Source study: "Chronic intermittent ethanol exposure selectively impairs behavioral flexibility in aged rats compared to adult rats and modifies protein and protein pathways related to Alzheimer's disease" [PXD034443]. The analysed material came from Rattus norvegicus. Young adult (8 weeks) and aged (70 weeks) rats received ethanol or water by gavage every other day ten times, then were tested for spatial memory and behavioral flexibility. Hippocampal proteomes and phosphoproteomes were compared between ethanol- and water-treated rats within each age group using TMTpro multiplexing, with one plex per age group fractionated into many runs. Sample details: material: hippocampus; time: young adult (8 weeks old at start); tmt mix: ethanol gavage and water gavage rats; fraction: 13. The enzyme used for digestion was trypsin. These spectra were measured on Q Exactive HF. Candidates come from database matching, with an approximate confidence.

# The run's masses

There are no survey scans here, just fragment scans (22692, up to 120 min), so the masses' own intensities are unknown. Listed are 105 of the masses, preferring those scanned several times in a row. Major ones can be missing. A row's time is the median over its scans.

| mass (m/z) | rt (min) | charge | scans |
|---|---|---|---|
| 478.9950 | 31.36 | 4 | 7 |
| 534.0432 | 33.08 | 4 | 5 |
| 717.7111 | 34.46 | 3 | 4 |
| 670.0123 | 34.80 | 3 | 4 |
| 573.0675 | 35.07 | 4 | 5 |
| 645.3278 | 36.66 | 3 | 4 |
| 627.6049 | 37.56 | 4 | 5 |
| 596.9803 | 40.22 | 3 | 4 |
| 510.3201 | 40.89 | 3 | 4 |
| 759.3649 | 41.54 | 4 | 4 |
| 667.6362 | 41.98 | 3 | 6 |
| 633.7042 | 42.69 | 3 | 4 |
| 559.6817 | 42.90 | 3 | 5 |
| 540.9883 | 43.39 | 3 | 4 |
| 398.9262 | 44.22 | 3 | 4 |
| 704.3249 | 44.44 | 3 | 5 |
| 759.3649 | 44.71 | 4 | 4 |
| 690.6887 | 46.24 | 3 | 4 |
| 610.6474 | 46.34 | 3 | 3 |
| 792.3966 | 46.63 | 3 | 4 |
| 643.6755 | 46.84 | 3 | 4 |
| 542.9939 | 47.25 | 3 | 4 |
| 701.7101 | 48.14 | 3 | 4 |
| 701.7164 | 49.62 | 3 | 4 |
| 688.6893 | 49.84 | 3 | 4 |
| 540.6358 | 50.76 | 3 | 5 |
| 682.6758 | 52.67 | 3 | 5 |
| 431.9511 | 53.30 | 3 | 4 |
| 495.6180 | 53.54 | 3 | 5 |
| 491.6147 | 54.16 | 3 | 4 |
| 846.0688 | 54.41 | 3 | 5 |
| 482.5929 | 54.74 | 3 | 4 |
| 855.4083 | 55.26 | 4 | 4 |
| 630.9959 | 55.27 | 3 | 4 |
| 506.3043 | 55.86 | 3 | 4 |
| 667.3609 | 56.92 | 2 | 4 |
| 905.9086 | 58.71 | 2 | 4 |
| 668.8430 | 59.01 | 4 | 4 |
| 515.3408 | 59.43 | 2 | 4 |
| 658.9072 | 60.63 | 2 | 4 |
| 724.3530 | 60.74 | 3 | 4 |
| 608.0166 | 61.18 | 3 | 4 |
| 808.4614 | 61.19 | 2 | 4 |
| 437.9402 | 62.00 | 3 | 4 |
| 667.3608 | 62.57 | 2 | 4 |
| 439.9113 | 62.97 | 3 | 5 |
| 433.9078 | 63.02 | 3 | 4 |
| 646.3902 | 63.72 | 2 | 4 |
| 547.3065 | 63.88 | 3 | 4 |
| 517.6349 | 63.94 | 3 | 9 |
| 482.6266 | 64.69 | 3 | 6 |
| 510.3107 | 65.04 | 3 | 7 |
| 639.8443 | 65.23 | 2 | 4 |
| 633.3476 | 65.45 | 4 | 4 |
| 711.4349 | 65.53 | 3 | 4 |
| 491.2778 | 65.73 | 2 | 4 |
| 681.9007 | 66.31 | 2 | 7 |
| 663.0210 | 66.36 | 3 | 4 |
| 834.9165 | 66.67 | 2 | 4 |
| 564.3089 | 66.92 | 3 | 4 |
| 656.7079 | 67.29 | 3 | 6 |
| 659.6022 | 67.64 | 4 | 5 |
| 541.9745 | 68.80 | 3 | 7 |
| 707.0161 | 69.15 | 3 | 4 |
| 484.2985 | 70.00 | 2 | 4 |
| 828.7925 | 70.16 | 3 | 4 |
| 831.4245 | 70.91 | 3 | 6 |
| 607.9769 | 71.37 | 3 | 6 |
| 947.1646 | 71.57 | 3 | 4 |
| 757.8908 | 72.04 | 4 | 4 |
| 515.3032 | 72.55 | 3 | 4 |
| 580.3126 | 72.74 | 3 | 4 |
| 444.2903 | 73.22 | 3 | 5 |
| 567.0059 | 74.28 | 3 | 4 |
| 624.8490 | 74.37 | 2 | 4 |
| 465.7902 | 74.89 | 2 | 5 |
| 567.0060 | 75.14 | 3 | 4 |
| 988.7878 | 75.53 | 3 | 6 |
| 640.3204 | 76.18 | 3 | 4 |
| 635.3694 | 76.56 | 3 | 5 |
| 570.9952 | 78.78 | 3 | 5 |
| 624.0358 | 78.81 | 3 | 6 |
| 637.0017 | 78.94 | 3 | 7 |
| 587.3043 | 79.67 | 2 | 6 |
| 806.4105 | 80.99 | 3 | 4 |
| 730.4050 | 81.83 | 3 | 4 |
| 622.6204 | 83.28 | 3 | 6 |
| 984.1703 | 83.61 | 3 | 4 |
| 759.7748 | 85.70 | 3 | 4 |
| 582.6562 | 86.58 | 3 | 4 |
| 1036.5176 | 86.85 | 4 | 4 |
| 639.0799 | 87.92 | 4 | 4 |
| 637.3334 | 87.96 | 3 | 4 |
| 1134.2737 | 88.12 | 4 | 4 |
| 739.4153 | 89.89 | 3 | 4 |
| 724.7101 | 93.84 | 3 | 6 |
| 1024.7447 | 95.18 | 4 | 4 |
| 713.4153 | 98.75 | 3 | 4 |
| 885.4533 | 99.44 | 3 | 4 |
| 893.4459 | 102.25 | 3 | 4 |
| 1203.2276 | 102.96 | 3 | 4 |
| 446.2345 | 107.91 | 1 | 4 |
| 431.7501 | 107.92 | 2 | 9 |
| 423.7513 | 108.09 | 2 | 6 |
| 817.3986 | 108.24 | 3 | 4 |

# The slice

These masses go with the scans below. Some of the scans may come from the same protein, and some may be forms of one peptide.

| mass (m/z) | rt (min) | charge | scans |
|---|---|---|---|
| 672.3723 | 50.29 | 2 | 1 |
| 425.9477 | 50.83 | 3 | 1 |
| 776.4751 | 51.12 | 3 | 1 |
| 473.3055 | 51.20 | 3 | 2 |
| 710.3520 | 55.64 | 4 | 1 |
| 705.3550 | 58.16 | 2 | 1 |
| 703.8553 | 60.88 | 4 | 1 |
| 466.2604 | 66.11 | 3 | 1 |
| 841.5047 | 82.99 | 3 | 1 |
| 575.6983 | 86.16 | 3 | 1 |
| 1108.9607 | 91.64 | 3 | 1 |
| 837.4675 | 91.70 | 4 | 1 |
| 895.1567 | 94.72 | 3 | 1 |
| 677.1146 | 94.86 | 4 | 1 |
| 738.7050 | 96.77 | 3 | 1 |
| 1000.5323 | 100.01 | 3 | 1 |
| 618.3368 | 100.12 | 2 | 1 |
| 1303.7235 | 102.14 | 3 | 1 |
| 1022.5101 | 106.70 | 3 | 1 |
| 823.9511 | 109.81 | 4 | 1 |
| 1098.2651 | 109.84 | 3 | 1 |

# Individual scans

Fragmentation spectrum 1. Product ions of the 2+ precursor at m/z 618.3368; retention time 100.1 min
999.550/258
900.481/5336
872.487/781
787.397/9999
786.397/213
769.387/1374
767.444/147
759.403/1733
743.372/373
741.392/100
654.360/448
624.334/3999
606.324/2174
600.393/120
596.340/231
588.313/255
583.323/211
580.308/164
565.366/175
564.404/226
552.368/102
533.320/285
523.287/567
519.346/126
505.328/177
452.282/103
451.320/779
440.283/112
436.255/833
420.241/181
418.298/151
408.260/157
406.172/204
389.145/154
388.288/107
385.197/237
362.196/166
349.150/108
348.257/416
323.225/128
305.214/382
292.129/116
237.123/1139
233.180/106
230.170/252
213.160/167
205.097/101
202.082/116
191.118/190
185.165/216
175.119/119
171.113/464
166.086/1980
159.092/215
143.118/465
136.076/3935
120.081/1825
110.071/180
Top hit: (tmtpro)-MSTYLVAF (99%)
Source protein: Aminopeptidase (Npepps, F1M9V7) (or a close relative)
Marked peaks:
999.550/258 [b6]
900.481/5336 [b5]
872.487/781 [a5]
787.397/9999 [b4]
786.397/213 [?]
769.387/1374 [b4-H2O]
767.444/147 [?]
759.403/1733 [a4]
743.372/373 [?]
741.392/100 [?]
654.360/448 [?]
624.334/3999 [b3]
606.324/2174 [b3-H2O]
600.393/120 [?]
596.340/231 [a3]
588.313/255 [?]
583.323/211 [?]
580.308/164 [?]
565.366/175 [?]
564.404/226 [?]
552.368/102 [?]
533.320/285 [?]
523.287/567 [b2]
519.346/126 [?]
505.328/177 [?]
452.282/103 [?]
451.320/779 [?]
440.283/112 [?]
436.255/833 [b1]
420.241/181 [?]
418.298/151 [?]
408.260/157 [a1]
406.172/204 [?]
389.145/154 [?]
388.288/107 [?]
385.197/237 [?]
362.196/166 [?]
349.150/108 [?]
348.257/416 [?]
323.225/128 [?]
305.214/382 [whole tag]
292.129/116 [?]
237.123/1139 [y2]
233.180/106 [?]
230.170/252 [?]
213.160/167 [int(LV)]
205.097/101 [?]
202.082/116 [?]
191.118/190 [?]
185.165/216 [int(LV-CO)]
175.119/119 [?]
171.113/464 [int(VA)]
166.086/1980 [y1]
159.092/215 [?]
143.118/465 [int(VA-CO)]
136.076/3935 [imm. Y]
120.081/1825 [imm. F]
110.071/180 [?]

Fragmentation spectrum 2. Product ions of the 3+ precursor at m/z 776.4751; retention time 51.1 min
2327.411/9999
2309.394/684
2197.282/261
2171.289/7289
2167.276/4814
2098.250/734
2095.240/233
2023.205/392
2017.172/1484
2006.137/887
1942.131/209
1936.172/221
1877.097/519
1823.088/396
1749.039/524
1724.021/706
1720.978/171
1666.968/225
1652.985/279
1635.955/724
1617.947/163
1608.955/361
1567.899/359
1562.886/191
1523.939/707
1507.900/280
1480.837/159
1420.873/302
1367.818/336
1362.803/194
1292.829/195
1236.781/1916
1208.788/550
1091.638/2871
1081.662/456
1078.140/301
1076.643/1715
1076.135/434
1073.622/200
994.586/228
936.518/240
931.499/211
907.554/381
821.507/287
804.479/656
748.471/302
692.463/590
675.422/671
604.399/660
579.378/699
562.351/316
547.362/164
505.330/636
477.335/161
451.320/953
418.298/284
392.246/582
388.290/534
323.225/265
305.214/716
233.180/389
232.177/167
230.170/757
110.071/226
Top hit: (tmtpro)-SIVAEK(tmtpro)PSSQLQK(tmtpro) (99%)
Source protein: Endonuclease/exonuclease/phosphatase family domain-containing protein 1 (Eepd1, Q5XI74)
Marked peaks:
2327.411/9999 [prec]
2309.394/684 [?]
2197.282/261 [?]
2171.289/7289 [?]
2167.276/4814 [?]
2098.250/734 [?]
2095.240/233 [?]
2023.205/392 [?]
2017.172/1484 [?]
2006.137/887 [?]
1942.131/209 [?]
1936.172/221 [y12]
1877.097/519 [b12]
1823.088/396 [y11]
1749.039/524 [b11]
1724.021/706 [y10]
1720.978/171 [?]
1666.968/225 [?]
1652.985/279 [y9]
1635.955/724 [b10]
1617.947/163 [b10-H2O]
1608.955/361 [?]
1567.899/359 [?]
1562.886/191 [?]
1523.939/707 [y8]
1507.900/280 [b9]
1480.837/159 [?]
1420.873/302 [b8]
1367.818/336 [?]
1362.803/194 [?]
1292.829/195 [?]
1236.781/1916 [b6]
1208.788/550 [a6]
1091.638/2871 [y7]
1081.662/456 [?]
1078.140/301 [?]
1076.643/1715 [?]
1076.135/434 [?]
1073.622/200 [y7-H2O]
994.586/228 [y6]
936.518/240 [?]
931.499/211 [?]
907.554/381 [y5]
821.507/287 [?]
804.479/656 [b5]
748.471/302 [?]
692.463/590 [y3]
675.422/671 [?]
604.399/660 [b3]
579.378/699 [y2]
562.351/316 [y2-NH3]
547.362/164 [?]
505.330/636 [b2]
477.335/161 [a2]
451.320/953 [y1]
418.298/284 [?]
392.246/582 [b1]
388.290/534 [?]
323.225/265 [?]
305.214/716 [whole tag]
233.180/389 [?]
232.177/167 [?]
230.170/757 [?]
110.071/226 [?]

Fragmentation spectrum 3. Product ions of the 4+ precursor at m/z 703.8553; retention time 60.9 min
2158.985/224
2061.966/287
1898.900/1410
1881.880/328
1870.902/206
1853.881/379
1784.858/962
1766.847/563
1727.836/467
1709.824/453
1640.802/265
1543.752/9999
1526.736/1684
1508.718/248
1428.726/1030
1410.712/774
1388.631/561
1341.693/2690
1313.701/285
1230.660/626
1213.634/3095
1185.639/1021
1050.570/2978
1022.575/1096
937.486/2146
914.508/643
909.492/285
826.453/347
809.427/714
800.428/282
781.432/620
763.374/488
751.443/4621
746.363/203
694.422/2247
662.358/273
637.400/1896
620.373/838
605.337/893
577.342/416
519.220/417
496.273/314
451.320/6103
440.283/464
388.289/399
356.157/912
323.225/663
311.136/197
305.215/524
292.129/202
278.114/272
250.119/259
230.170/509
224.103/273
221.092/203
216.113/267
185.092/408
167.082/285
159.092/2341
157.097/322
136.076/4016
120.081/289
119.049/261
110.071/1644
Top hit: (tmtpro)-HYGFQLYQSDPSGNYGGWK(tmtpro) (99%)
Source protein: Proteasome subunit alpha type-4 (Psma4, P21670)
Marked peaks:
2158.985/224 [b17-NH3]
2061.966/287 [b15]
1898.900/1410 [b14]
1881.880/328 [b14-NH3]
1870.902/206 [a14]
1853.881/379 [?]
1784.858/962 [b13]
1766.847/563 [b13-H2O]
1727.836/467 [b12]
1709.824/453 [b12-H2O]
1640.802/265 [b11]
1543.752/9999 [b10]
1526.736/1684 [b10-NH3]
1508.718/248 [?]
1428.726/1030 [b9]
1410.712/774 [b9-H2O]
1388.631/561 [?]
1341.693/2690 [b8]
1313.701/285 [a8]
1230.660/626 [?]
1213.634/3095 [b7]
1185.639/1021 [a7]
1050.570/2978 [b6]
1022.575/1096 [a6]
937.486/2146 [b5]
914.508/643 [y5]
909.492/285 [a5]
826.453/347 [?]
809.427/714 [b4]
800.428/282 [?]
781.432/620 [a4]
763.374/488 [b10-H2O(2+)]
751.443/4621 [y4]
746.363/203 [?]
694.422/2247 [y3]
662.358/273 [b3]
637.400/1896 [y2]
620.373/838 [y2-NH3]
605.337/893 [b2]
577.342/416 [a2]
519.220/417 [int(PSGNY)]
496.273/314 [?]
451.320/6103 [y1]
440.283/464 [?]
388.289/399 [?]
356.157/912 [int(PSGN)]
323.225/663 [?]
311.136/197 [?]
305.215/524 [whole tag]
292.129/202 [int(YQ)]
278.114/272 [int(NY)]
250.119/259 [int(NY-CO)]
230.170/509 [?]
224.103/273 [?]
221.092/203 [int(YG)]
216.113/267 [?]
185.092/408 [int(PS)]
167.082/285 [int(PS-H2O)]
159.092/2341 [imm. W]
157.097/322 [int(PS-CO)]
136.076/4016 [imm. Y]
120.081/289 [imm. F]
119.049/261 [?]
110.071/1644 [imm. H]

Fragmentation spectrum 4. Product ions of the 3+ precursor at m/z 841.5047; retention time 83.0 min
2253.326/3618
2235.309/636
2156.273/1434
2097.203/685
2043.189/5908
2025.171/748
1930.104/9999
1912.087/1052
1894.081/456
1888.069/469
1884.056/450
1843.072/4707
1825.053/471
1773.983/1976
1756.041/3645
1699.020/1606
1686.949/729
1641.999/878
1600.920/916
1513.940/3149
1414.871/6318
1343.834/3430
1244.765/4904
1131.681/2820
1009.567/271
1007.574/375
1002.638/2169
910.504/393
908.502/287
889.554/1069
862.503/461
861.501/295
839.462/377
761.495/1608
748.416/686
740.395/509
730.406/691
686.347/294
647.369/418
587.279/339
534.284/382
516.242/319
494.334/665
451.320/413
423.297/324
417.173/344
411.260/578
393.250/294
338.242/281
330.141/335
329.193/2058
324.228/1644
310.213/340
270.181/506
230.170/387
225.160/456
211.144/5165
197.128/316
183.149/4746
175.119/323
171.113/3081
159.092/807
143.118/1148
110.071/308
Top hit: VAVPLLSSGGQVAVLELQK(tmtpro)PGR (99%)
Source protein: Coronin-7 (Coro7, O35828)
Marked peaks:
2253.326/3618 [y19]
2235.309/636 [y19-H2O]
2156.273/1434 [y18]
2097.203/685 [?]
2043.189/5908 [y17]
2025.171/748 [y17-H2O]
1930.104/9999 [y16]
1912.087/1052 [y16-H2O]
1894.081/456 [?]
1888.069/469 [?]
1884.056/450 [?]
1843.072/4707 [y15]
1825.053/471 [y15-H2O]
1773.983/1976 [?]
1756.041/3645 [y14]
1699.020/1606 [y13]
1686.949/729 [?]
1641.999/878 [y12]
1600.920/916 [?]
1513.940/3149 [y11]
1414.871/6318 [y10]
1343.834/3430 [y9]
1244.765/4904 [y8]
1131.681/2820 [y7]
1009.567/271 [b11]
1007.574/375 [?]
1002.638/2169 [y6]
910.504/393 [?]
908.502/287 [?]
889.554/1069 [y5]
862.503/461 [?]
861.501/295 [?]
839.462/377 [?]
761.495/1608 [y4]
748.416/686 [?]
740.395/509 [?]
730.406/691 [?]
686.347/294 [?]
647.369/418 [?]
587.279/339 [?]
534.284/382 [?]
516.242/319 [?]
494.334/665 [?]
451.320/413 [?]
423.297/324 [int(VPLL)]
417.173/344 [?]
411.260/578 [int(PLLS)]
393.250/294 [?]
338.242/281 [?]
330.141/335 [int(SGGQ)]
329.193/2058 [y3]
324.228/1644 [int(PLL)]
310.213/340 [int(VPL)]
270.181/506 [b3]
230.170/387 [?]
225.160/456 [?]
211.144/5165 [int(PL)]
197.128/316 [int(VP)]
183.149/4746 [int(PL-CO)]
175.119/323 [y1]
171.113/3081 [b2]
159.092/807 [?]
143.118/1148 [a2]
110.071/308 [?]

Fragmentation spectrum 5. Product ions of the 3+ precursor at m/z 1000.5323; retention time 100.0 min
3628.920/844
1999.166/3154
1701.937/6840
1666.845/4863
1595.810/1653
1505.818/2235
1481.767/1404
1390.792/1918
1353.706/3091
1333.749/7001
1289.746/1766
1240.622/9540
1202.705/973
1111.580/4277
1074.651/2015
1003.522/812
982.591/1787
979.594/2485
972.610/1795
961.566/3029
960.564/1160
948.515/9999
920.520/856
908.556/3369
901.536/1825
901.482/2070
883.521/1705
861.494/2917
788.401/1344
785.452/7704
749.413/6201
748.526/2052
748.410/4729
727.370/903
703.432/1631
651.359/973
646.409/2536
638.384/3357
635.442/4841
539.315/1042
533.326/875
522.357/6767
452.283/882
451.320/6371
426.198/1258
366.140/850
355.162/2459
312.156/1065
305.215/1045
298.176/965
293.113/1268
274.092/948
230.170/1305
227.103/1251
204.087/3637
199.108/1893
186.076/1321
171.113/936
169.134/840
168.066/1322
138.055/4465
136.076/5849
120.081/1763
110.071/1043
Top hit: (tmtpro)-FSVFYYEIQNAPEQAC(cam)LLAK(tmtpro) (99%)
Source protein: 14-3-3 protein eta (Ywhah, P68511)
Marked peaks:
3628.920/844 [?]
1999.166/3154 [?]
1701.937/6840 [?]
1666.845/4863 [b11]
1595.810/1653 [b10]
1505.818/2235 [?]
1481.767/1404 [b9]
1390.792/1918 [?]
1353.706/3091 [b8]
1333.749/7001 [y9]
1289.746/1766 [?]
1240.622/9540 [b7]
1202.705/973 [?]
1111.580/4277 [b6]
1074.651/2015 [?]
1003.522/812 [?]
982.591/1787 [?]
979.594/2485 [y6]
972.610/1795 [?]
961.566/3029 [?]
960.564/1160 [?]
948.515/9999 [b5]
920.520/856 [a5]
908.556/3369 [y5]
901.536/1825 [?]
901.482/2070 [?]
883.521/1705 [?]
861.494/2917 [?]
788.401/1344 [?]
785.452/7704 [b4]
749.413/6201 [?]
748.526/2052 [y4]
748.410/4729 [?]
727.370/903 [?]
703.432/1631 [?]
651.359/973 [?]
646.409/2536 [?]
638.384/3357 [b3]
635.442/4841 [y3]
539.315/1042 [b2]
533.326/875 [?]
522.357/6767 [y2]
452.283/882 [b1]
451.320/6371 [y1]
426.198/1258 [int(APEQ)]
366.140/850 [?]
355.162/2459 [int(PEQ)]
312.156/1065 [?]
305.215/1045 [whole tag]
298.176/965 [?]
293.113/1268 [int(YE)]
274.092/948 [?]
230.170/1305 [?]
227.103/1251 [int(PE)]
204.087/3637 [?]
199.108/1893 [int(PE-CO)]
186.076/1321 [?]
171.113/936 [?]
169.134/840 [?]
168.066/1322 [?]
138.055/4465 [?]
136.076/5849 [imm. Y]
120.081/1763 [imm. F]
110.071/1043 [?]

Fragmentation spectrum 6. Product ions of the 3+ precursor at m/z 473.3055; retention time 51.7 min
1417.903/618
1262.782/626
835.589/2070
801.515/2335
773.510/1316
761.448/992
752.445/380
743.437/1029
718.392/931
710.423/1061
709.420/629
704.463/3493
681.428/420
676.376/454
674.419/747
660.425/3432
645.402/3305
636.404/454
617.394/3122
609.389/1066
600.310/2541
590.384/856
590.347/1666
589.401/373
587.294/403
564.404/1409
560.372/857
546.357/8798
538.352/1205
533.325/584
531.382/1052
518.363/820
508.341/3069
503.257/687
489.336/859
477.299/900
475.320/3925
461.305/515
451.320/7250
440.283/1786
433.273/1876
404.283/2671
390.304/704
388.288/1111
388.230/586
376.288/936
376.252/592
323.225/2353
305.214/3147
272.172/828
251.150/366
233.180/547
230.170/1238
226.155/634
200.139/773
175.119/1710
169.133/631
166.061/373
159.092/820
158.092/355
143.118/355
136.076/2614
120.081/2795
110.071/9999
Top hit: (tmtpro)-VAAAPGT(-h2o)LK(tmtpro) (85%)
Source protein: a variant or close relative of Large ribosomal subunit protein uL30 (Rpl7, P05426)
Marked peaks:
1417.903/618 [prec]
1262.782/626 [?]
835.589/2070 [?]
801.515/2335 [y5]
773.510/1316 [?]
761.448/992 [?]
752.445/380 [?]
743.437/1029 [?]
718.392/931 [?]
710.423/1061 [?]
709.420/629 [?]
704.463/3493 [y4]
681.428/420 [?]
676.376/454 [?]
674.419/747 [?]
660.425/3432 [?]
645.402/3305 [?]
636.404/454 [?]
617.394/3122 [b4]
609.389/1066 [?]
600.310/2541 [?]
590.384/856 [?]
590.347/1666 [?]
589.401/373 [a4]
587.294/403 [?]
564.404/1409 [y2]
560.372/857 [?]
546.357/8798 [b3]
538.352/1205 [?]
533.325/584 [?]
531.382/1052 [?]
518.363/820 [a3]
508.341/3069 [?]
503.257/687 [?]
489.336/859 [?]
477.299/900 [?]
475.320/3925 [b2]
461.305/515 [?]
451.320/7250 [y1]
440.283/1786 [?]
433.273/1876 [?]
404.283/2671 [b1]
390.304/704 [?]
388.288/1111 [?]
388.230/586 [?]
376.288/936 [a1]
376.252/592 [?]
323.225/2353 [?]
305.214/3147 [whole tag]
272.172/828 [?]
251.150/366 [?]
233.180/547 [?]
230.170/1238 [?]
226.155/634 [?]
200.139/773 [?]
175.119/1710 [?]
169.133/631 [?]
166.061/373 [?]
159.092/820 [?]
158.092/355 [?]
143.118/355 [?]
136.076/2614 [?]
120.081/2795 [?]
110.071/9999 [?]

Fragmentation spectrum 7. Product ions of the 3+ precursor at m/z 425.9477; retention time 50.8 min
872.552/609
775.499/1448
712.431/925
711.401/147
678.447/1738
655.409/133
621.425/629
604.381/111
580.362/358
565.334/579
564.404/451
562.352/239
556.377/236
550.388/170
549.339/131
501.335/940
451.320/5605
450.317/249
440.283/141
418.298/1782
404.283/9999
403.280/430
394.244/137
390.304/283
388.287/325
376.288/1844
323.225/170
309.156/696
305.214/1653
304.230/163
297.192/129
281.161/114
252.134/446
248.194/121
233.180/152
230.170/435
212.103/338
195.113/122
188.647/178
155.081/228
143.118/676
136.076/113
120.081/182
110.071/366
Top hit: (tmtpro)-VPPGGLK(tmtpro) (99%)
Source protein: Coronin-7 (Coro7, O35828)
Marked peaks:
872.552/609 [y6]
775.499/1448 [y5]
712.431/925 [b5]
711.401/147 [?]
678.447/1738 [y4]
655.409/133 [b4]
621.425/629 [y3]
604.381/111 [?]
580.362/358 [?]
565.334/579 [?]
564.404/451 [y2]
562.352/239 [?]
556.377/236 [?]
550.388/170 [?]
549.339/131 [?]
501.335/940 [b2]
451.320/5605 [y1]
450.317/249 [?]
440.283/141 [?]
418.298/1782 [?]
404.283/9999 [b1]
403.280/430 [?]
394.244/137 [?]
390.304/283 [?]
388.287/325 [?]
376.288/1844 [a1]
323.225/170 [?]
309.156/696 [int(PPGG)]
305.214/1653 [whole tag]
304.230/163 [?]
297.192/129 [?]
281.161/114 [?]
252.134/446 [int(PPG)]
248.194/121 [?]
233.180/152 [?]
230.170/435 [?]
212.103/338 [int(PGG)]
195.113/122 [int(PP)]
188.647/178 [?]
155.081/228 [int(PG)]
143.118/676 [?]
136.076/113 [?]
120.081/182 [?]
110.071/366 [?]

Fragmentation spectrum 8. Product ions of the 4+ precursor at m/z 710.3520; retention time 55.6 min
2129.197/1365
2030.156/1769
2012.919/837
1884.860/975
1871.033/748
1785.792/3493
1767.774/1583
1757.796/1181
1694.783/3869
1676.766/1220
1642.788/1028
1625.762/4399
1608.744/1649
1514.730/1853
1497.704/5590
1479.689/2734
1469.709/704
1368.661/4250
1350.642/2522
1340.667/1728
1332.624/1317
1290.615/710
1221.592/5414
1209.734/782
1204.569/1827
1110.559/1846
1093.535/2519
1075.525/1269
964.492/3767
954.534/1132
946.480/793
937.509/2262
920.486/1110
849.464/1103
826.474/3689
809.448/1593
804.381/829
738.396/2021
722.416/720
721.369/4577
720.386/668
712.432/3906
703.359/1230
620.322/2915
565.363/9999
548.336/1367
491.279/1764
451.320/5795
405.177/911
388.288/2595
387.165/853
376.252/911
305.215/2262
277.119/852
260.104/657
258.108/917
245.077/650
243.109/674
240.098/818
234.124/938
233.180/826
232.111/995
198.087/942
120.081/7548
Top hit: no confident match

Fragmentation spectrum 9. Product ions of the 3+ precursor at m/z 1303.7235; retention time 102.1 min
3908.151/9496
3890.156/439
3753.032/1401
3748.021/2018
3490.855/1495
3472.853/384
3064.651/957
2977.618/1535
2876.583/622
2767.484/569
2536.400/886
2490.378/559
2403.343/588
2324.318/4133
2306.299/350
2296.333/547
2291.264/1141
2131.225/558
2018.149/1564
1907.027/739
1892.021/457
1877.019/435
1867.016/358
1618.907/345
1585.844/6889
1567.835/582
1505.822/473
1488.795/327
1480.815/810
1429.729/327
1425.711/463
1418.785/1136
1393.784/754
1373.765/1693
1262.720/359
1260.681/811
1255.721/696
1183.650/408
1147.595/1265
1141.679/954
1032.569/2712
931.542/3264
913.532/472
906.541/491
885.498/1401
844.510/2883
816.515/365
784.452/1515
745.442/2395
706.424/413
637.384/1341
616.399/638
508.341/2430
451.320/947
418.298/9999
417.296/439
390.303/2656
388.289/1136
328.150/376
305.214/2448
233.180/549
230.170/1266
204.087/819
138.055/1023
Top hit: (tmtpro)-LPTEVSPINYSLC(cam)LK(tmtpro)PDLLDFTFEGK(tmtpro) (99%)
Source protein: Aminopeptidase (Npepps, F1M9V7)
Marked peaks:
3908.151/9496 [?]
3890.156/439 [?]
3753.032/1401 [?]
3748.021/2018 [?]
3490.855/1495 [?]
3472.853/384 [?]
3064.651/957 [?]
2977.618/1535 [?]
2876.583/622 [?]
2767.484/569 [?]
2536.400/886 [b17]
2490.378/559 [?]
2403.343/588 [b16-H2O]
2324.318/4133 [b15]
2306.299/350 [b15-H2O]
2296.333/547 [a15]
2291.264/1141 [y14]
2131.225/558 [y13]
2018.149/1564 [y12]
1907.027/739 [?]
1892.021/457 [b14]
1877.019/435 [?]
1867.016/358 [?]
1618.907/345 [b12]
1585.844/6889 [y11]
1567.835/582 [y11-H2O]
1505.822/473 [b11]
1488.795/327 [y10]
1480.815/810 [y20-H2O(2+)]
1429.729/327 [?]
1425.711/463 [?]
1418.785/1136 [b10]
1393.784/754 [?]
1373.765/1693 [y9]
1262.720/359 [?]
1260.681/811 [y8]
1255.721/696 [b9]
1183.650/408 [?]
1147.595/1265 [y7]
1141.679/954 [b8]
1032.569/2712 [y6]
931.542/3264 [b6]
913.532/472 [b6-H2O]
906.541/491 [?]
885.498/1401 [y5]
844.510/2883 [b5]
816.515/365 [a5]
784.452/1515 [y4]
745.442/2395 [b4]
706.424/413 [int(C(cam)LK(tmtpro))]
637.384/1341 [y3]
616.399/638 [b3]
508.341/2430 [y2]
451.320/947 [y1]
418.298/9999 [b1]
417.296/439 [?]
390.303/2656 [a1]
388.289/1136 [?]
328.150/376 [int(PTE)]
305.214/2448 [whole tag]
233.180/549 [?]
230.170/1266 [?]
204.087/819 [?]
138.055/1023 [?]

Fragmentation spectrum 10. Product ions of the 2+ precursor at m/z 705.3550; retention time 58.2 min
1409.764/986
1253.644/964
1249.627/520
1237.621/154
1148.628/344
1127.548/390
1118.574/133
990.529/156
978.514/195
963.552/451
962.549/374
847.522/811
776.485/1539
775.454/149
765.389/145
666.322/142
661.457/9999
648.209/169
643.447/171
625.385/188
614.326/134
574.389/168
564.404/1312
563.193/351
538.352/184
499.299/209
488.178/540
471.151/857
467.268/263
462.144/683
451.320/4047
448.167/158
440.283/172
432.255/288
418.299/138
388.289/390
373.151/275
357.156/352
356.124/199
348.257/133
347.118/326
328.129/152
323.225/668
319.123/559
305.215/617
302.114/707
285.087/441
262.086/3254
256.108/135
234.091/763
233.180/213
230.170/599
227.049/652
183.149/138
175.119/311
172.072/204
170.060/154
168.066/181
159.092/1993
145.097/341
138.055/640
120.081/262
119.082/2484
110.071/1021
Top hit: TC(cam)WDADPLK(tmtpro) (99%)
Source protein: Mast/stem cell growth factor receptor (Kit, Q63116)
Marked peaks:
1409.764/986 [?]
1253.644/964 [?]
1249.627/520 [?]
1237.621/154 [?]
1148.628/344 [y7]
1127.548/390 [?]
1118.574/133 [?]
990.529/156 [?]
978.514/195 [?]
963.552/451 [y6 13C]
962.549/374 [y6]
847.522/811 [y5]
776.485/1539 [y4]
775.454/149 [?]
765.389/145 [?]
666.322/142 [?]
661.457/9999 [y3]
648.209/169 [?]
643.447/171 [y3-H2O]
625.385/188 [?]
614.326/134 [?]
574.389/168 [?]
564.404/1312 [y2]
563.193/351 [b4]
538.352/184 [?]
499.299/209 [?]
488.178/540 [int(WDAD)]
471.151/857 [?]
467.268/263 [?]
462.144/683 [int(C(cam)WD)]
451.320/4047 [y1]
448.167/158 [b3]
440.283/172 [?]
432.255/288 [?]
418.299/138 [?]
388.289/390 [?]
373.151/275 [int(WDA)]
357.156/352 [?]
356.124/199 [?]
348.257/133 [?]
347.118/326 [int(C(cam)W)]
328.129/152 [?]
323.225/668 [?]
319.123/559 [int(C(cam)W-CO)]
305.215/617 [whole tag]
302.114/707 [int(WD)]
285.087/441 [?]
262.086/3254 [b2]
256.108/135 [?]
234.091/763 [a2]
233.180/213 [?]
230.170/599 [?]
227.049/652 [?]
183.149/138 [?]
175.119/311 [?]
172.072/204 [?]
170.060/154 [?]
168.066/181 [?]
159.092/1993 [imm. W]
145.097/341 [?]
138.055/640 [?]
120.081/262 [?]
119.082/2484 [?]
110.071/1021 [?]

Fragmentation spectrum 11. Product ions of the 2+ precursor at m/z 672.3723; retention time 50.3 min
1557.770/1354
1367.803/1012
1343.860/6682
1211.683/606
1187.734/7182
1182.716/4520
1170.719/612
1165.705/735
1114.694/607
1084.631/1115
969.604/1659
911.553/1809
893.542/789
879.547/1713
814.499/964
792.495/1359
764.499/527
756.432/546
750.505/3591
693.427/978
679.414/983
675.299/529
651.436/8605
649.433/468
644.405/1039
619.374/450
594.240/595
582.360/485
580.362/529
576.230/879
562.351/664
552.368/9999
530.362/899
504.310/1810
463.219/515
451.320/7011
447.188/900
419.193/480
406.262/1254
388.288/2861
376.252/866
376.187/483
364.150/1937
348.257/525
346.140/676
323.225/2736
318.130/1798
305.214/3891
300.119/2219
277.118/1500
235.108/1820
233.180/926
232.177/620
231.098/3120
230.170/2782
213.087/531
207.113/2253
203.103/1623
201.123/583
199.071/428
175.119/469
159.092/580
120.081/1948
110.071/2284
Top hit: TESFEVVTK(tmtpro) (99%)
Source protein: Claudin domain containing 1 (Cldnd1, G3V674)
Marked peaks:
1557.770/1354 [?]
1367.803/1012 [?]
1343.860/6682 [?]
1211.683/606 [?]
1187.734/7182 [?]
1182.716/4520 [?]
1170.719/612 [?]
1165.705/735 [?]
1114.694/607 [?]
1084.631/1115 [?]
969.604/1659 [?]
911.553/1809 [?]
893.542/789 [?]
879.547/1713 [y5]
814.499/964 [?]
792.495/1359 [?]
764.499/527 [?]
756.432/546 [?]
750.505/3591 [y4]
693.427/978 [?]
679.414/983 [?]
675.299/529 [b6-H2O]
651.436/8605 [y3]
649.433/468 [?]
644.405/1039 [?]
619.374/450 [?]
594.240/595 [b5]
582.360/485 [?]
580.362/529 [?]
576.230/879 [b5-H2O]
562.351/664 [?]
552.368/9999 [y2]
530.362/899 [?]
504.310/1810 [?]
463.219/515 [int(SFEV)]
451.320/7011 [y1]
447.188/900 [b4-H2O]
419.193/480 [?]
406.262/1254 [?]
388.288/2861 [?]
376.252/866 [?]
376.187/483 [int(FEV)]
364.150/1937 [int(ESF)]
348.257/525 [?]
346.140/676 [int(ESF-H2O)]
323.225/2736 [?]
318.130/1798 [b3]
305.214/3891 [whole tag]
300.119/2219 [b3-H2O]
277.118/1500 [?]
235.108/1820 [?]
233.180/926 [?]
232.177/620 [?]
231.098/3120 [b2]
230.170/2782 [?]
213.087/531 [b2-H2O]
207.113/2253 [?]
203.103/1623 [a2]
201.123/583 [?]
199.071/428 [?]
175.119/469 [?]
159.092/580 [?]
120.081/1948 [imm. F]
110.071/2284 [?]

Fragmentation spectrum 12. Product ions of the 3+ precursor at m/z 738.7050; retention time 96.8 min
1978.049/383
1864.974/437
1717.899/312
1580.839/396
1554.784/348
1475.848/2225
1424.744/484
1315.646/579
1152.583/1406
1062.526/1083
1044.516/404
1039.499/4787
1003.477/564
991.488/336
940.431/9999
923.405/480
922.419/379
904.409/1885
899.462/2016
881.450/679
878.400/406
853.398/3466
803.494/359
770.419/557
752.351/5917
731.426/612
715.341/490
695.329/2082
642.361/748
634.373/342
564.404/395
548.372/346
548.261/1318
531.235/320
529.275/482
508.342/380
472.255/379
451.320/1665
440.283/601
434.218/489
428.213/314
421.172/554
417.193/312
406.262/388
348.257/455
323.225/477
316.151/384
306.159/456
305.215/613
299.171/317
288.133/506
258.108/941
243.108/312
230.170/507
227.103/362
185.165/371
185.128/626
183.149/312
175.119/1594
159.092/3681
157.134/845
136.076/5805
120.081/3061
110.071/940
Top hit: LAWTGIQEYLVSTGFNQMR (99%)
Source protein: Coronin-7 (Coro7, O35828)
Marked peaks:
1978.049/383 [?]
1864.974/437 [?]
1717.899/312 [?]
1580.839/396 [?]
1554.784/348 [?]
1475.848/2225 [?]
1424.744/484 [?]
1315.646/579 [y11]
1152.583/1406 [y10]
1062.526/1083 [b9]
1044.516/404 [b9-H2O]
1039.499/4787 [y9]
1003.477/564 [?]
991.488/336 [?]
940.431/9999 [y8]
923.405/480 [y8-NH3]
922.419/379 [y8-H2O]
904.409/1885 [?]
899.462/2016 [b8]
881.450/679 [b8-H2O]
878.400/406 [?]
853.398/3466 [y7]
803.494/359 [?]
770.419/557 [b7]
752.351/5917 [y6]
731.426/612 [?]
715.341/490 [?]
695.329/2082 [y5]
642.361/748 [b6]
634.373/342 [?]
564.404/395 [?]
548.372/346 [?]
548.261/1318 [y4]
531.235/320 [y4-NH3]
529.275/482 [b5]
508.342/380 [?]
472.255/379 [b4]
451.320/1665 [?]
440.283/601 [?]
434.218/489 [y3]
428.213/314 [int(GIQE)]
421.172/554 [int(QEY)]
417.193/312 [y3-NH3]
406.262/388 [?]
348.257/455 [?]
323.225/477 [?]
316.151/384 [?]
306.159/456 [y2]
305.215/613 [?]
299.171/317 [int(GIQ)]
288.133/506 [int(WT)]
258.108/941 [int(QE)]
243.108/312 [int(NQ)]
230.170/507 [?]
227.103/362 [?]
185.165/371 [?]
185.128/626 [b2]
183.149/312 [?]
175.119/1594 [y1]
159.092/3681 [imm. W]
157.134/845 [a2]
136.076/5805 [imm. Y]
120.081/3061 [imm. F]
110.071/940 [?]

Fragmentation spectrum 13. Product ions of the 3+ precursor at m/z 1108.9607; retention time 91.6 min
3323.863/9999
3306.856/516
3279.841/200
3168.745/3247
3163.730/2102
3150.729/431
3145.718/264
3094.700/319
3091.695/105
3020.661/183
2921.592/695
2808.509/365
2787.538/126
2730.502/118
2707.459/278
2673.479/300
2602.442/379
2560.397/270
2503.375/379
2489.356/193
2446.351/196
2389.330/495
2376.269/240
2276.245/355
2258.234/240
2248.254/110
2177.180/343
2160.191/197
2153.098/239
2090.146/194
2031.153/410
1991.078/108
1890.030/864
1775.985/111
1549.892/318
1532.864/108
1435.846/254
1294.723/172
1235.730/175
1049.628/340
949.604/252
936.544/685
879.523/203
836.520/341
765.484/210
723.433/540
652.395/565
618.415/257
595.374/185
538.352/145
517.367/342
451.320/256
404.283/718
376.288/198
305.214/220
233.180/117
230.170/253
Top hit: (tmtpro)-VLTFALSEEVRPQDTVSVIGGVAGGSK(tmtpro) (99%)
Source protein: Aminopeptidase (Npepps, F1M9V7)
Marked peaks:
3323.863/9999 [?]
3306.856/516 [?]
3279.841/200 [?]
3168.745/3247 [?]
3163.730/2102 [?]
3150.729/431 [?]
3145.718/264 [?]
3094.700/319 [?]
3091.695/105 [?]
3020.661/183 [?]
2921.592/695 [y26]
2808.509/365 [y25]
2787.538/126 [b25]
2730.502/118 [b24]
2707.459/278 [y24]
2673.479/300 [b23]
2602.442/379 [b22]
2560.397/270 [y23]
2503.375/379 [b21]
2489.356/193 [y22]
2446.351/196 [b20]
2389.330/495 [b19]
2376.269/240 [y21]
2276.245/355 [b18]
2258.234/240 [b18-H2O]
2248.254/110 [a18]
2177.180/343 [b17]
2160.191/197 [y19]
2153.098/239 [?]
2090.146/194 [b16]
2031.153/410 [y18]
1991.078/108 [b15]
1890.030/864 [b14]
1775.985/111 [y16]
1549.892/318 [b11]
1532.864/108 [b11-NH3]
1435.846/254 [y13]
1294.723/172 [b9]
1235.730/175 [y11]
1049.628/340 [y9]
949.604/252 [b6]
936.544/685 [y8]
879.523/203 [y7]
836.520/341 [b5]
765.484/210 [b4]
723.433/540 [y5]
652.395/565 [y4]
618.415/257 [b3]
595.374/185 [y3]
538.352/145 [y2]
517.367/342 [b2]
451.320/256 [y1]
404.283/718 [b1]
376.288/198 [a1]
305.214/220 [whole tag]
233.180/117 [?]
230.170/253 [?]

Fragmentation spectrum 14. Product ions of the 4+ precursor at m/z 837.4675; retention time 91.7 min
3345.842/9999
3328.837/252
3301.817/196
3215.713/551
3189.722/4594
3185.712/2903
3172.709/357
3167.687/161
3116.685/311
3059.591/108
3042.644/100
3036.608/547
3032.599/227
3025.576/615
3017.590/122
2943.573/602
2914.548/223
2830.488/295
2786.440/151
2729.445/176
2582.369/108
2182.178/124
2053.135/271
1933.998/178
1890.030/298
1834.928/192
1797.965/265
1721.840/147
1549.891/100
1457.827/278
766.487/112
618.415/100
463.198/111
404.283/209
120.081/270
Top hit: not identified

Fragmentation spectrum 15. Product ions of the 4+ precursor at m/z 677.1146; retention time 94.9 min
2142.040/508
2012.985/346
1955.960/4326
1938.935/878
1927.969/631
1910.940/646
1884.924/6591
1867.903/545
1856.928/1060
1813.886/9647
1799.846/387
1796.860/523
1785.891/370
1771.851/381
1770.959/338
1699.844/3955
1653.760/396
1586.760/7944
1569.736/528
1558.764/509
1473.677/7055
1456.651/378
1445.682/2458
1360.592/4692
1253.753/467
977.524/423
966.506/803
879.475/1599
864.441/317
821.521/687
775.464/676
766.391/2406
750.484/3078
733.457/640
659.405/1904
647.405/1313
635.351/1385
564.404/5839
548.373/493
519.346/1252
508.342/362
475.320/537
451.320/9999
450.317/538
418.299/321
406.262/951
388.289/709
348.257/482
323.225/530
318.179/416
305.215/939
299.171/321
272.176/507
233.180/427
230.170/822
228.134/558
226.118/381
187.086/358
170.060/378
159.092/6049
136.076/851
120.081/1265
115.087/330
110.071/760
Top hit: (tmtpro)-TIQQC(cam)C(cam)ENILLNAAWLK(tmtpro) + a sodium ion in place of a proton (+21.982 Da) (site open) (90%)
Source protein: Aminopeptidase (Npepps, F1M9V7)
Marked peaks:
2142.040/508 [b15]
2012.985/346 [?]
1955.960/4326 [b14]
1938.935/878 [b14-NH3]
1927.969/631 [a14]
1910.940/646 [?]
1884.924/6591 [b13]
1867.903/545 [b13-NH3]
1856.928/1060 [a13]
1813.886/9647 [b12]
1799.846/387 [?]
1796.860/523 [b12-NH3]
1785.891/370 [a12]
1771.851/381 [?]
1770.959/338 [y12]
1699.844/3955 [b11]
1653.760/396 [?]
1586.760/7944 [b10]
1569.736/528 [b10-NH3]
1558.764/509 [a10]
1473.677/7055 [b9]
1456.651/378 [b9-NH3]
1445.682/2458 [a9]
1360.592/4692 [b8]
1253.753/467 [?]
977.524/423 [?]
966.506/803 [?]
879.475/1599 [?]
864.441/317 [?]
821.521/687 [y4]
775.464/676 [b4]
766.391/2406 [?]
750.484/3078 [y3]
733.457/640 [y3-NH3]
659.405/1904 [?]
647.405/1313 [b3]
635.351/1385 [?]
564.404/5839 [y2]
548.373/493 [?]
519.346/1252 [b2]
508.342/362 [?]
475.320/537 [?]
451.320/9999 [y1]
450.317/538 [?]
418.299/321 [?]
406.262/951 [b1]
388.289/709 [?]
348.257/482 [?]
323.225/530 [?]
318.179/416 [?]
305.215/939 [whole tag]
299.171/321 [int(LNA)]
272.176/507 [?]
233.180/427 [?]
230.170/822 [?]
228.134/558 [int(NI)]
226.118/381 [?]
187.086/358 [?]
170.060/378 [?]
159.092/6049 [imm. W]
136.076/851 [?]
120.081/1265 [?]
115.087/330 [?]
110.071/760 [?]

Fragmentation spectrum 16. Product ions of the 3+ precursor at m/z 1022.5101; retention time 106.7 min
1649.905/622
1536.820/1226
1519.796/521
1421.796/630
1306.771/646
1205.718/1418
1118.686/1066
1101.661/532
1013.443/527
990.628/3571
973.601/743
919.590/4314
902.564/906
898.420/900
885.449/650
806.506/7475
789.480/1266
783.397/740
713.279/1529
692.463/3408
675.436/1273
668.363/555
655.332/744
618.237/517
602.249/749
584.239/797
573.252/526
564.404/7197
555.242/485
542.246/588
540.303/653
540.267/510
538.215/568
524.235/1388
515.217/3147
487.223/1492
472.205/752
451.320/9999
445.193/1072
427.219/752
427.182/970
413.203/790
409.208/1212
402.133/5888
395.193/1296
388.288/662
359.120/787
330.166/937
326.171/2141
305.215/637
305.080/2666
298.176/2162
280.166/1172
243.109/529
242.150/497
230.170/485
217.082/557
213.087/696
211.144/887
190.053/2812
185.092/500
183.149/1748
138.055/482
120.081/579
Top hit: (ac)-M(ox)DPLSELQDDLTLDDTSQALNQLK(tmtpro) (99%)
Source protein: Rho GTPase activating protein 1 (Arhgap1, A0A0G2JYR5)
Marked peaks:
1649.905/622 [y12]
1536.820/1226 [y11]
1519.796/521 [y11-NH3]
1421.796/630 [y10]
1306.771/646 [y9]
1205.718/1418 [y8]
1118.686/1066 [y7]
1101.661/532 [y7-NH3]
1013.443/527 [?]
990.628/3571 [y6]
973.601/743 [y6-NH3]
919.590/4314 [y5]
902.564/906 [y5-NH3]
898.420/900 [?]
885.449/650 [?]
806.506/7475 [y4]
789.480/1266 [y4-NH3]
783.397/740 [?]
713.279/1529 [b6-H2O]
692.463/3408 [y3]
675.436/1273 [y3-NH3]
668.363/555 [int(PLSELQ)]
655.332/744 [?]
618.237/517 [?]
602.249/749 [b5]
584.239/797 [b5-H2O]
573.252/526 [?]
564.404/7197 [y2]
555.242/485 [?]
542.246/588 [?]
540.303/653 [int(PLSEL)]
540.267/510 [?]
538.215/568 [?]
524.235/1388 [?]
515.217/3147 [b4]
487.223/1492 [a4]
472.205/752 [int(LQDD)]
451.320/9999 [y1]
445.193/1072 [int(DDLT)]
427.219/752 [int(PLSE)]
427.182/970 [?]
413.203/790 [int(DPLS)]
409.208/1212 [?]
402.133/5888 [b3]
395.193/1296 [?]
388.288/662 [?]
359.120/787 [int(QDD)]
330.166/937 [int(LSE)]
326.171/2141 [int(DPL)]
305.215/637 [whole tag]
305.080/2666 [b2]
298.176/2162 [int(PLS)]
280.166/1172 [int(PLS-H2O)]
243.109/529 [int(NQ)]
242.150/497 [int(LQ)]
230.170/485 [?]
217.082/557 [int(SE)]
213.087/696 [int(DP)]
211.144/887 [int(PL)]
190.053/2812 [b1]
185.092/500 [int(DP-CO)]
183.149/1748 [int(PL-CO)]
138.055/482 [?]
120.081/579 [?]

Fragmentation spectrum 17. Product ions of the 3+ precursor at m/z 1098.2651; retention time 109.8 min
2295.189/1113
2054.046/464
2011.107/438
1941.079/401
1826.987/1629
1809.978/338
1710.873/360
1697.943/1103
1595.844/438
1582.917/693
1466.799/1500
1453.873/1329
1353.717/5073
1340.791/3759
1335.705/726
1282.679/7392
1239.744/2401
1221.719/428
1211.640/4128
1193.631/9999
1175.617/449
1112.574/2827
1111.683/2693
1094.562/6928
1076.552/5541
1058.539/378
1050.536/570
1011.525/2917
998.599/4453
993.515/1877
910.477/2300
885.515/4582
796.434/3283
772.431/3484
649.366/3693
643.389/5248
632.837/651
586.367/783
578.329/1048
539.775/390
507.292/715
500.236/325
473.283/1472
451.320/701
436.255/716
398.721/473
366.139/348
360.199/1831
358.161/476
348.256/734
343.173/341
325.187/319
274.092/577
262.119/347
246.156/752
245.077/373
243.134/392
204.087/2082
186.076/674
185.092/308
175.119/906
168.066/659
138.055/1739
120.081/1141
Top hit: (tmtpro)-MAAAFNTTVAALEDELTQLILEGLINAR (99%)
Source protein: a variant or close relative of COP9 signalosome complex subunit 1 (Gps1, P97834)
Marked peaks:
2295.189/1113 [b19]
2054.046/464 [b17]
2011.107/438 [y18]
1941.079/401 [?]
1826.987/1629 [y16]
1809.978/338 [?]
1710.873/360 [b14]
1697.943/1103 [y15]
1595.844/438 [b13]
1582.917/693 [y14]
1466.799/1500 [b12]
1453.873/1329 [y13]
1353.717/5073 [b11]
1340.791/3759 [y12]
1335.705/726 [b11-H2O]
1282.679/7392 [b10]
1239.744/2401 [y11]
1221.719/428 [?]
1211.640/4128 [b9]
1193.631/9999 [b9-H2O]
1175.617/449 [?]
1112.574/2827 [b8]
1111.683/2693 [y10]
1094.562/6928 [b8-H2O]
1076.552/5541 [?]
1058.539/378 [?]
1050.536/570 [?]
1011.525/2917 [b7]
998.599/4453 [y9]
993.515/1877 [b7-H2O]
910.477/2300 [b6]
885.515/4582 [y8]
796.434/3283 [b5]
772.431/3484 [y7]
649.366/3693 [b4]
643.389/5248 [y6]
632.837/651 [?]
586.367/783 [y5]
578.329/1048 [b3]
539.775/390 [?]
507.292/715 [b2]
500.236/325 [?]
473.283/1472 [y4]
451.320/701 [?]
436.255/716 [b1]
398.721/473 [?]
366.139/348 [?]
360.199/1831 [y3]
358.161/476 [int(LED)]
348.256/734 [?]
343.173/341 [y3-NH3]
325.187/319 [?]
274.092/577 [?]
262.119/347 [int(FN)]
246.156/752 [y2]
245.077/373 [int(ED)]
243.134/392 [int(LE)]
204.087/2082 [?]
186.076/674 [?]
185.092/308 [?]
175.119/906 [y1]
168.066/659 [?]
138.055/1739 [?]
120.081/1141 [imm. F]

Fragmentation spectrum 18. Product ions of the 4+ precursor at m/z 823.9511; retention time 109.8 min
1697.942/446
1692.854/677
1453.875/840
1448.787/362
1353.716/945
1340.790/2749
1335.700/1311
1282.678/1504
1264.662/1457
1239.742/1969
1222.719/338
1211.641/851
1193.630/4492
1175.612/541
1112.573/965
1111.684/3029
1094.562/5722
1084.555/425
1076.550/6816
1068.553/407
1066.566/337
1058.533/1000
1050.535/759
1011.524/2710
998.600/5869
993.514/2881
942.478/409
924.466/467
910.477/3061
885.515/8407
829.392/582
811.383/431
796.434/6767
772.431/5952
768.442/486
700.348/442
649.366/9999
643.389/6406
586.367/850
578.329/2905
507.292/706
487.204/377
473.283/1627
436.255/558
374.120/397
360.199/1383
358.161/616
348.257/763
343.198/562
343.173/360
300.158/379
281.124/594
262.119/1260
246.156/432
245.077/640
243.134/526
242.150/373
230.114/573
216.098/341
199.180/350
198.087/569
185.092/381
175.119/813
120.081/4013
The same neutral mass as scan 17, at another charge and at about the same time. The peaks in common include that scan's y7, y8, y9, y10, y11, y12, y13 and y15.
Top hit: (tmtpro)-MAAAFNTTVAALEDELTQLILEGLINAR (99%)
Source protein: a variant or close relative of COP9 signalosome complex subunit 1 (Gps1, P97834)
Marked peaks:
1697.942/446 [y15]
1692.854/677 [b14-H2O]
1453.875/840 [y13]
1448.787/362 [b12-H2O]
1353.716/945 [b11]
1340.790/2749 [y12]
1335.700/1311 [b11-H2O]
1282.678/1504 [b10]
1264.662/1457 [b10-H2O]
1239.742/1969 [y11]
1222.719/338 [y11-NH3]
1211.641/851 [b9]
1193.630/4492 [b9-H2O]
1175.612/541 [?]
1112.573/965 [b8]
1111.684/3029 [y10]
1094.562/5722 [b8-H2O]
1084.555/425 [?]
1076.550/6816 [?]
1068.553/407 [?]
1066.566/337 [?]
1058.533/1000 [?]
1050.535/759 [?]
1011.524/2710 [b7]
998.600/5869 [y9]
993.514/2881 [b7-H2O]
942.478/409 [?]
924.466/467 [?]
910.477/3061 [b6]
885.515/8407 [y8]
829.392/582 [?]
811.383/431 [?]
796.434/6767 [b5]
772.431/5952 [y7]
768.442/486 [a5]
700.348/442 [?]
649.366/9999 [b4]
643.389/6406 [y6]
586.367/850 [y5]
578.329/2905 [b3]
507.292/706 [b2]
487.204/377 [int(LEDE)]
473.283/1627 [y4]
436.255/558 [b1]
374.120/397 [int(EDE)]
360.199/1383 [y3]
358.161/616 [int(LED)]
348.257/763 [?]
343.198/562 [int(LTQ)]
343.173/360 [y3-NH3]
300.158/379 [int(LEG)]
281.124/594 [?]
262.119/1260 [int(FN)]
246.156/432 [y2]
245.077/640 [int(ED)]
243.134/526 [int(LE)]
242.150/373 [int(QL)]
230.114/573 [int(TQ)]
216.098/341 [int(NT)]
199.180/350 [?]
198.087/569 [int(NT-H2O)]
185.092/381 [?]
175.119/813 [y1]
120.081/4013 [imm. F]

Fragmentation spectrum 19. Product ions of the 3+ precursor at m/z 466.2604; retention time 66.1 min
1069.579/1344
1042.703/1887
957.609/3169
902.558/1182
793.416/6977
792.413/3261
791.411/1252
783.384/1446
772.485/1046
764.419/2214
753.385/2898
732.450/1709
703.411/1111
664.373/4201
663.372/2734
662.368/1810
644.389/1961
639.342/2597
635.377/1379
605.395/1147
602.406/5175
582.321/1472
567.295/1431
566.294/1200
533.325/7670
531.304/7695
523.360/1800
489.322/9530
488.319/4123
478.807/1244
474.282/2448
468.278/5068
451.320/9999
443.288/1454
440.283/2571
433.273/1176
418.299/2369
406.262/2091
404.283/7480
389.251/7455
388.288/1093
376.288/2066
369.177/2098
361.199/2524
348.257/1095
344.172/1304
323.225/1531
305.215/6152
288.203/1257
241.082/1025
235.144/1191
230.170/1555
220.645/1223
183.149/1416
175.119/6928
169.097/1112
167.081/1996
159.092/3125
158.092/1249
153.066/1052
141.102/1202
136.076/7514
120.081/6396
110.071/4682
Top hit: (tmtpro)-YNGNLGLWR (99%)
Source protein: Claudin domain containing 1 (Cldnd1, G3V674)
Marked peaks:
1069.579/1344 [?]
1042.703/1887 [?]
957.609/3169 [?]
902.558/1182 [?]
793.416/6977 [?]
792.413/3261 [?]
791.411/1252 [?]
783.384/1446 [?]
772.485/1046 [?]
764.419/2214 [?]
753.385/2898 [b4]
732.450/1709 [?]
703.411/1111 [?]
664.373/4201 [?]
663.372/2734 [?]
662.368/1810 [?]
644.389/1961 [y5]
639.342/2597 [b3]
635.377/1379 [?]
605.395/1147 [?]
602.406/5175 [?]
582.321/1472 [b2]
567.295/1431 [?]
566.294/1200 [?]
533.325/7670 [?]
531.304/7695 [y4]
523.360/1800 [?]
489.322/9530 [?]
488.319/4123 [?]
478.807/1244 [?]
474.282/2448 [y3]
468.278/5068 [b1]
451.320/9999 [?]
443.288/1454 [?]
440.283/2571 [a1]
433.273/1176 [?]
418.299/2369 [?]
406.262/2091 [?]
404.283/7480 [?]
389.251/7455 [?]
388.288/1093 [?]
376.288/2066 [?]
369.177/2098 [?]
361.199/2524 [y2]
348.257/1095 [?]
344.172/1304 [y2-NH3]
323.225/1531 [?]
305.215/6152 [whole tag]
288.203/1257 [?]
241.082/1025 [?]
235.144/1191 [?]
230.170/1555 [?]
220.645/1223 [?]
183.149/1416 [?]
175.119/6928 [y1]
169.097/1112 [?]
167.081/1996 [?]
159.092/3125 [imm. W]
158.092/1249 [y1-NH3]
153.066/1052 [?]
141.102/1202 [?]
136.076/7514 [imm. Y]
120.081/6396 [?]
110.071/4682 [?]

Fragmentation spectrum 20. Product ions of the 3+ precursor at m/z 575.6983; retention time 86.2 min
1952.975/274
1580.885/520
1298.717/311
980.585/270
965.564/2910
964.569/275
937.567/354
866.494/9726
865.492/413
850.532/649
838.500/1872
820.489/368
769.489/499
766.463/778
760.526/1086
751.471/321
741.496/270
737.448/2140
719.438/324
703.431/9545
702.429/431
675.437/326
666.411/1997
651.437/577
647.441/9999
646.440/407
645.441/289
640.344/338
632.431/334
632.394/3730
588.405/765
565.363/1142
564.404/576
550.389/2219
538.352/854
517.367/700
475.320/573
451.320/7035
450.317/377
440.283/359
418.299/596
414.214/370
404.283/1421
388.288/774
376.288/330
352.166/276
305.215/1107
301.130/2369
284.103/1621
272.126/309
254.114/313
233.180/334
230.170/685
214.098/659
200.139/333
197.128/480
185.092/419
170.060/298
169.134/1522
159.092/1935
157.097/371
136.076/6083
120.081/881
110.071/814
Top hit: (tmtpro)-VIDAYVLPVK(tmtpro) (99%)
Source protein: Transmembrane protein 266 (Tmem266, D3ZYW8)
Marked peaks:
1952.975/274 [?]
1580.885/520 [?]
1298.717/311 [?]
980.585/270 [?]
965.564/2910 [b6]
964.569/275 [?]
937.567/354 [a6]
866.494/9726 [b5]
865.492/413 [?]
850.532/649 [?]
838.500/1872 [a5]
820.489/368 [?]
769.489/499 [?]
766.463/778 [?]
760.526/1086 [y4]
751.471/321 [?]
741.496/270 [?]
737.448/2140 [?]
719.438/324 [?]
703.431/9545 [b4]
702.429/431 [?]
675.437/326 [a4]
666.411/1997 [?]
651.437/577 [?]
647.441/9999 [y3]
646.440/407 [?]
645.441/289 [?]
640.344/338 [?]
632.431/334 [?]
632.394/3730 [b3]
588.405/765 [?]
565.363/1142 [?]
564.404/576 [?]
550.389/2219 [y2]
538.352/854 [?]
517.367/700 [b2]
475.320/573 [?]
451.320/7035 [y1]
450.317/377 [?]
440.283/359 [?]
418.299/596 [?]
414.214/370 [?]
404.283/1421 [b1]
388.288/774 [?]
376.288/330 [a1]
352.166/276 [?]
305.215/1107 [whole tag]
301.130/2369 [?]
284.103/1621 [?]
272.126/309 [?]
254.114/313 [?]
233.180/334 [?]
230.170/685 [?]
214.098/659 [?]
200.139/333 [?]
197.128/480 [int(PV)]
185.092/419 [?]
170.060/298 [?]
169.134/1522 [int(PV-CO)]
159.092/1935 [?]
157.097/371 [?]
136.076/6083 [imm. Y]
120.081/881 [?]
110.071/814 [?]

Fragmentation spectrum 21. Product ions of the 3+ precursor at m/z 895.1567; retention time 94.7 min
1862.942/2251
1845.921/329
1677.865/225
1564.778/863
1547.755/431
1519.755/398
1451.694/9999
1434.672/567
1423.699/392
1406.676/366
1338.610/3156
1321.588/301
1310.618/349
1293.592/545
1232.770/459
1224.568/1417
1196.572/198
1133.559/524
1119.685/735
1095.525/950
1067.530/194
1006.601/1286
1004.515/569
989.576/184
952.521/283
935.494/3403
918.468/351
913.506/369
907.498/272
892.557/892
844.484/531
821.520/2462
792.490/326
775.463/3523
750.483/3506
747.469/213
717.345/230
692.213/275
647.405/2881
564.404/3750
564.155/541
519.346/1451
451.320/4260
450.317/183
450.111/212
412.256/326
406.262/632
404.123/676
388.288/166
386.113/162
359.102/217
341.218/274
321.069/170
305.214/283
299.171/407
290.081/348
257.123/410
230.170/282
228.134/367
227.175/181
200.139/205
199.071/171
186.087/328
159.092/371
Against scan 15, this peptide measures about 21.98 Da lighter. The peaks in common include scan 15's b1, b2, b3, b4, y1, y2, y3 and y4. Moved by the same mass: that scan's b8 to 1338.610, b9 to 1451.694, b10 to 1564.778, b11 to 1677.865, b13 to 1862.942.
Top hit: (tmtpro)-TIQQC(cam)C(cam)ENILLNAAWLK(tmtpro) (99%)
Source protein: Aminopeptidase (Npepps, F1M9V7)
Marked peaks:
1862.942/2251 [b13]
1845.921/329 [b13-NH3]
1677.865/225 [b11]
1564.778/863 [b10]
1547.755/431 [b10-NH3]
1519.755/398 [?]
1451.694/9999 [b9]
1434.672/567 [b9-NH3]
1423.699/392 [a9]
1406.676/366 [?]
1338.610/3156 [b8]
1321.588/301 [b8-NH3]
1310.618/349 [a8]
1293.592/545 [?]
1232.770/459 [y8]
1224.568/1417 [b7]
1196.572/198 [a7]
1133.559/524 [?]
1119.685/735 [y7]
1095.525/950 [b6]
1067.530/194 [a6]
1006.601/1286 [y6]
1004.515/569 [?]
989.576/184 [y6-NH3]
952.521/283 [?]
935.494/3403 [b5]
918.468/351 [b5-NH3]
913.506/369 [?]
907.498/272 [a5]
892.557/892 [y5]
844.484/531 [?]
821.520/2462 [y4]
792.490/326 [?]
775.463/3523 [b4]
750.483/3506 [y3]
747.469/213 [a4]
717.345/230 [?]
692.213/275 [?]
647.405/2881 [b3]
564.404/3750 [y2]
564.155/541 [int(C(cam)C(cam)EN)]
519.346/1451 [b2]
451.320/4260 [y1]
450.317/183 [?]
450.111/212 [int(C(cam)C(cam)E)]
412.256/326 [int(LLNA)]
406.262/632 [b1]
404.123/676 [int(C(cam)EN)]
388.288/166 [?]
386.113/162 [int(C(cam)EN-H2O)]
359.102/217 [?]
341.218/274 [int(NIL)]
321.069/170 [int(C(cam)C(cam))]
305.214/283 [whole tag]
299.171/407 [int(LNA)]
290.081/348 [int(C(cam)E)]
257.123/410 [int(QQ)]
230.170/282 [?]
228.134/367 [int(NI)]
227.175/181 [int(IL)]
200.139/205 [int(NI-CO)]
199.071/171 [?]
186.087/328 [int(NA)]
159.092/371 [imm. W]

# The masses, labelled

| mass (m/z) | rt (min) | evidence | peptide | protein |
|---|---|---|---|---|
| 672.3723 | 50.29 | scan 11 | TESFEVVTK(tmtpro) | Cldnd1 |
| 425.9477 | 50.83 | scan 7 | (tmtpro)-VPPGGLK(tmtpro) | Coro7 |
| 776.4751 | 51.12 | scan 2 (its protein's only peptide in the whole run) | (tmtpro)-SIVAEK(tmtpro)PSSQLQK(tmtpro) | Eepd1 (rests on one peptide) |
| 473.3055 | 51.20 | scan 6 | (tmtpro)-VAAAPGT(-h2o)LK(tmtpro) | a variant or close relative of Rpl7 |
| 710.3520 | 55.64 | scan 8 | unlabelled | - |
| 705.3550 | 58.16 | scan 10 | TC(cam)WDADPLK(tmtpro) | Kit |
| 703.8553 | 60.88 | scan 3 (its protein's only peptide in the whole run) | (tmtpro)-HYGFQLYQSDPSGNYGGWK(tmtpro) | Psma4 (rests on one peptide) |
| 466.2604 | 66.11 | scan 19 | (tmtpro)-YNGNLGLWR | Cldnd1 |
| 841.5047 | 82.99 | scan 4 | VAVPLLSSGGQVAVLELQK(tmtpro)PGR | Coro7 |
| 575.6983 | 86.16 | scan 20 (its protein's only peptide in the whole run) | (tmtpro)-VIDAYVLPVK(tmtpro) | Tmem266 (rests on one peptide) |
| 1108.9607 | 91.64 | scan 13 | (tmtpro)-VLTFALSEEVRPQDTVSVIGGVAGGSK(tmtpro) | Npepps |
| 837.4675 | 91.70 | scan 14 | unlabelled | - |
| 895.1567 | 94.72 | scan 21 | (tmtpro)-TIQQC(cam)C(cam)ENILLNAAWLK(tmtpro) | Npepps |
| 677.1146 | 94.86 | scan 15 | (tmtpro)-TIQQC(cam)C(cam)ENILLNAAWLK(tmtpro) + a sodium ion in place of a proton (+21.982 Da) (site open) | Npepps |
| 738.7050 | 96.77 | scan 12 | LAWTGIQEYLVSTGFNQMR | Coro7 |
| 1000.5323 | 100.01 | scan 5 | (tmtpro)-FSVFYYEIQNAPEQAC(cam)LLAK(tmtpro) | Ywhah |
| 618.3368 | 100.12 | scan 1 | (tmtpro)-MSTYLVAF | Npepps (or a close relative) |
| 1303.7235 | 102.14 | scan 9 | (tmtpro)-LPTEVSPINYSLC(cam)LK(tmtpro)PDLLDFTFEGK(tmtpro) | Npepps |
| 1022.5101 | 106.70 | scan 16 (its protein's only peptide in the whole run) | (ac)-M(ox)DPLSELQDDLTLDDTSQALNQLK(tmtpro) | Arhgap1 (rests on one peptide) |
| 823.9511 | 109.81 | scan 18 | (tmtpro)-MAAAFNTTVAALEDELTQLILEGLINAR | a variant or close relative of Gps1 |
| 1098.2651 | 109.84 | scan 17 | (tmtpro)-MAAAFNTTVAALEDELTQLILEGLINAR | a variant or close relative of Gps1 |

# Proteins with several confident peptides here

- Scans 1, 9, 13, 15 and 21: 4 peptides of Aminopeptidase (Npepps, F1M9V7). These scans cover residues 55-80, 242-249, 796-822 and 884-900 of its 920 residues. 1 of the peptides could also come from a close relative.
- Scans 4, 7 and 12: 3 peptides of Coronin-7 (Coro7, O35828). These scans cover residues 218-236, 508-529 and 571-577 of its 922 residues.
- Scans 11 and 19: 2 peptides of Claudin domain containing 1 (Cldnd1, G3V674). These scans cover residues 170-178 and 196-204 of its 352 residues.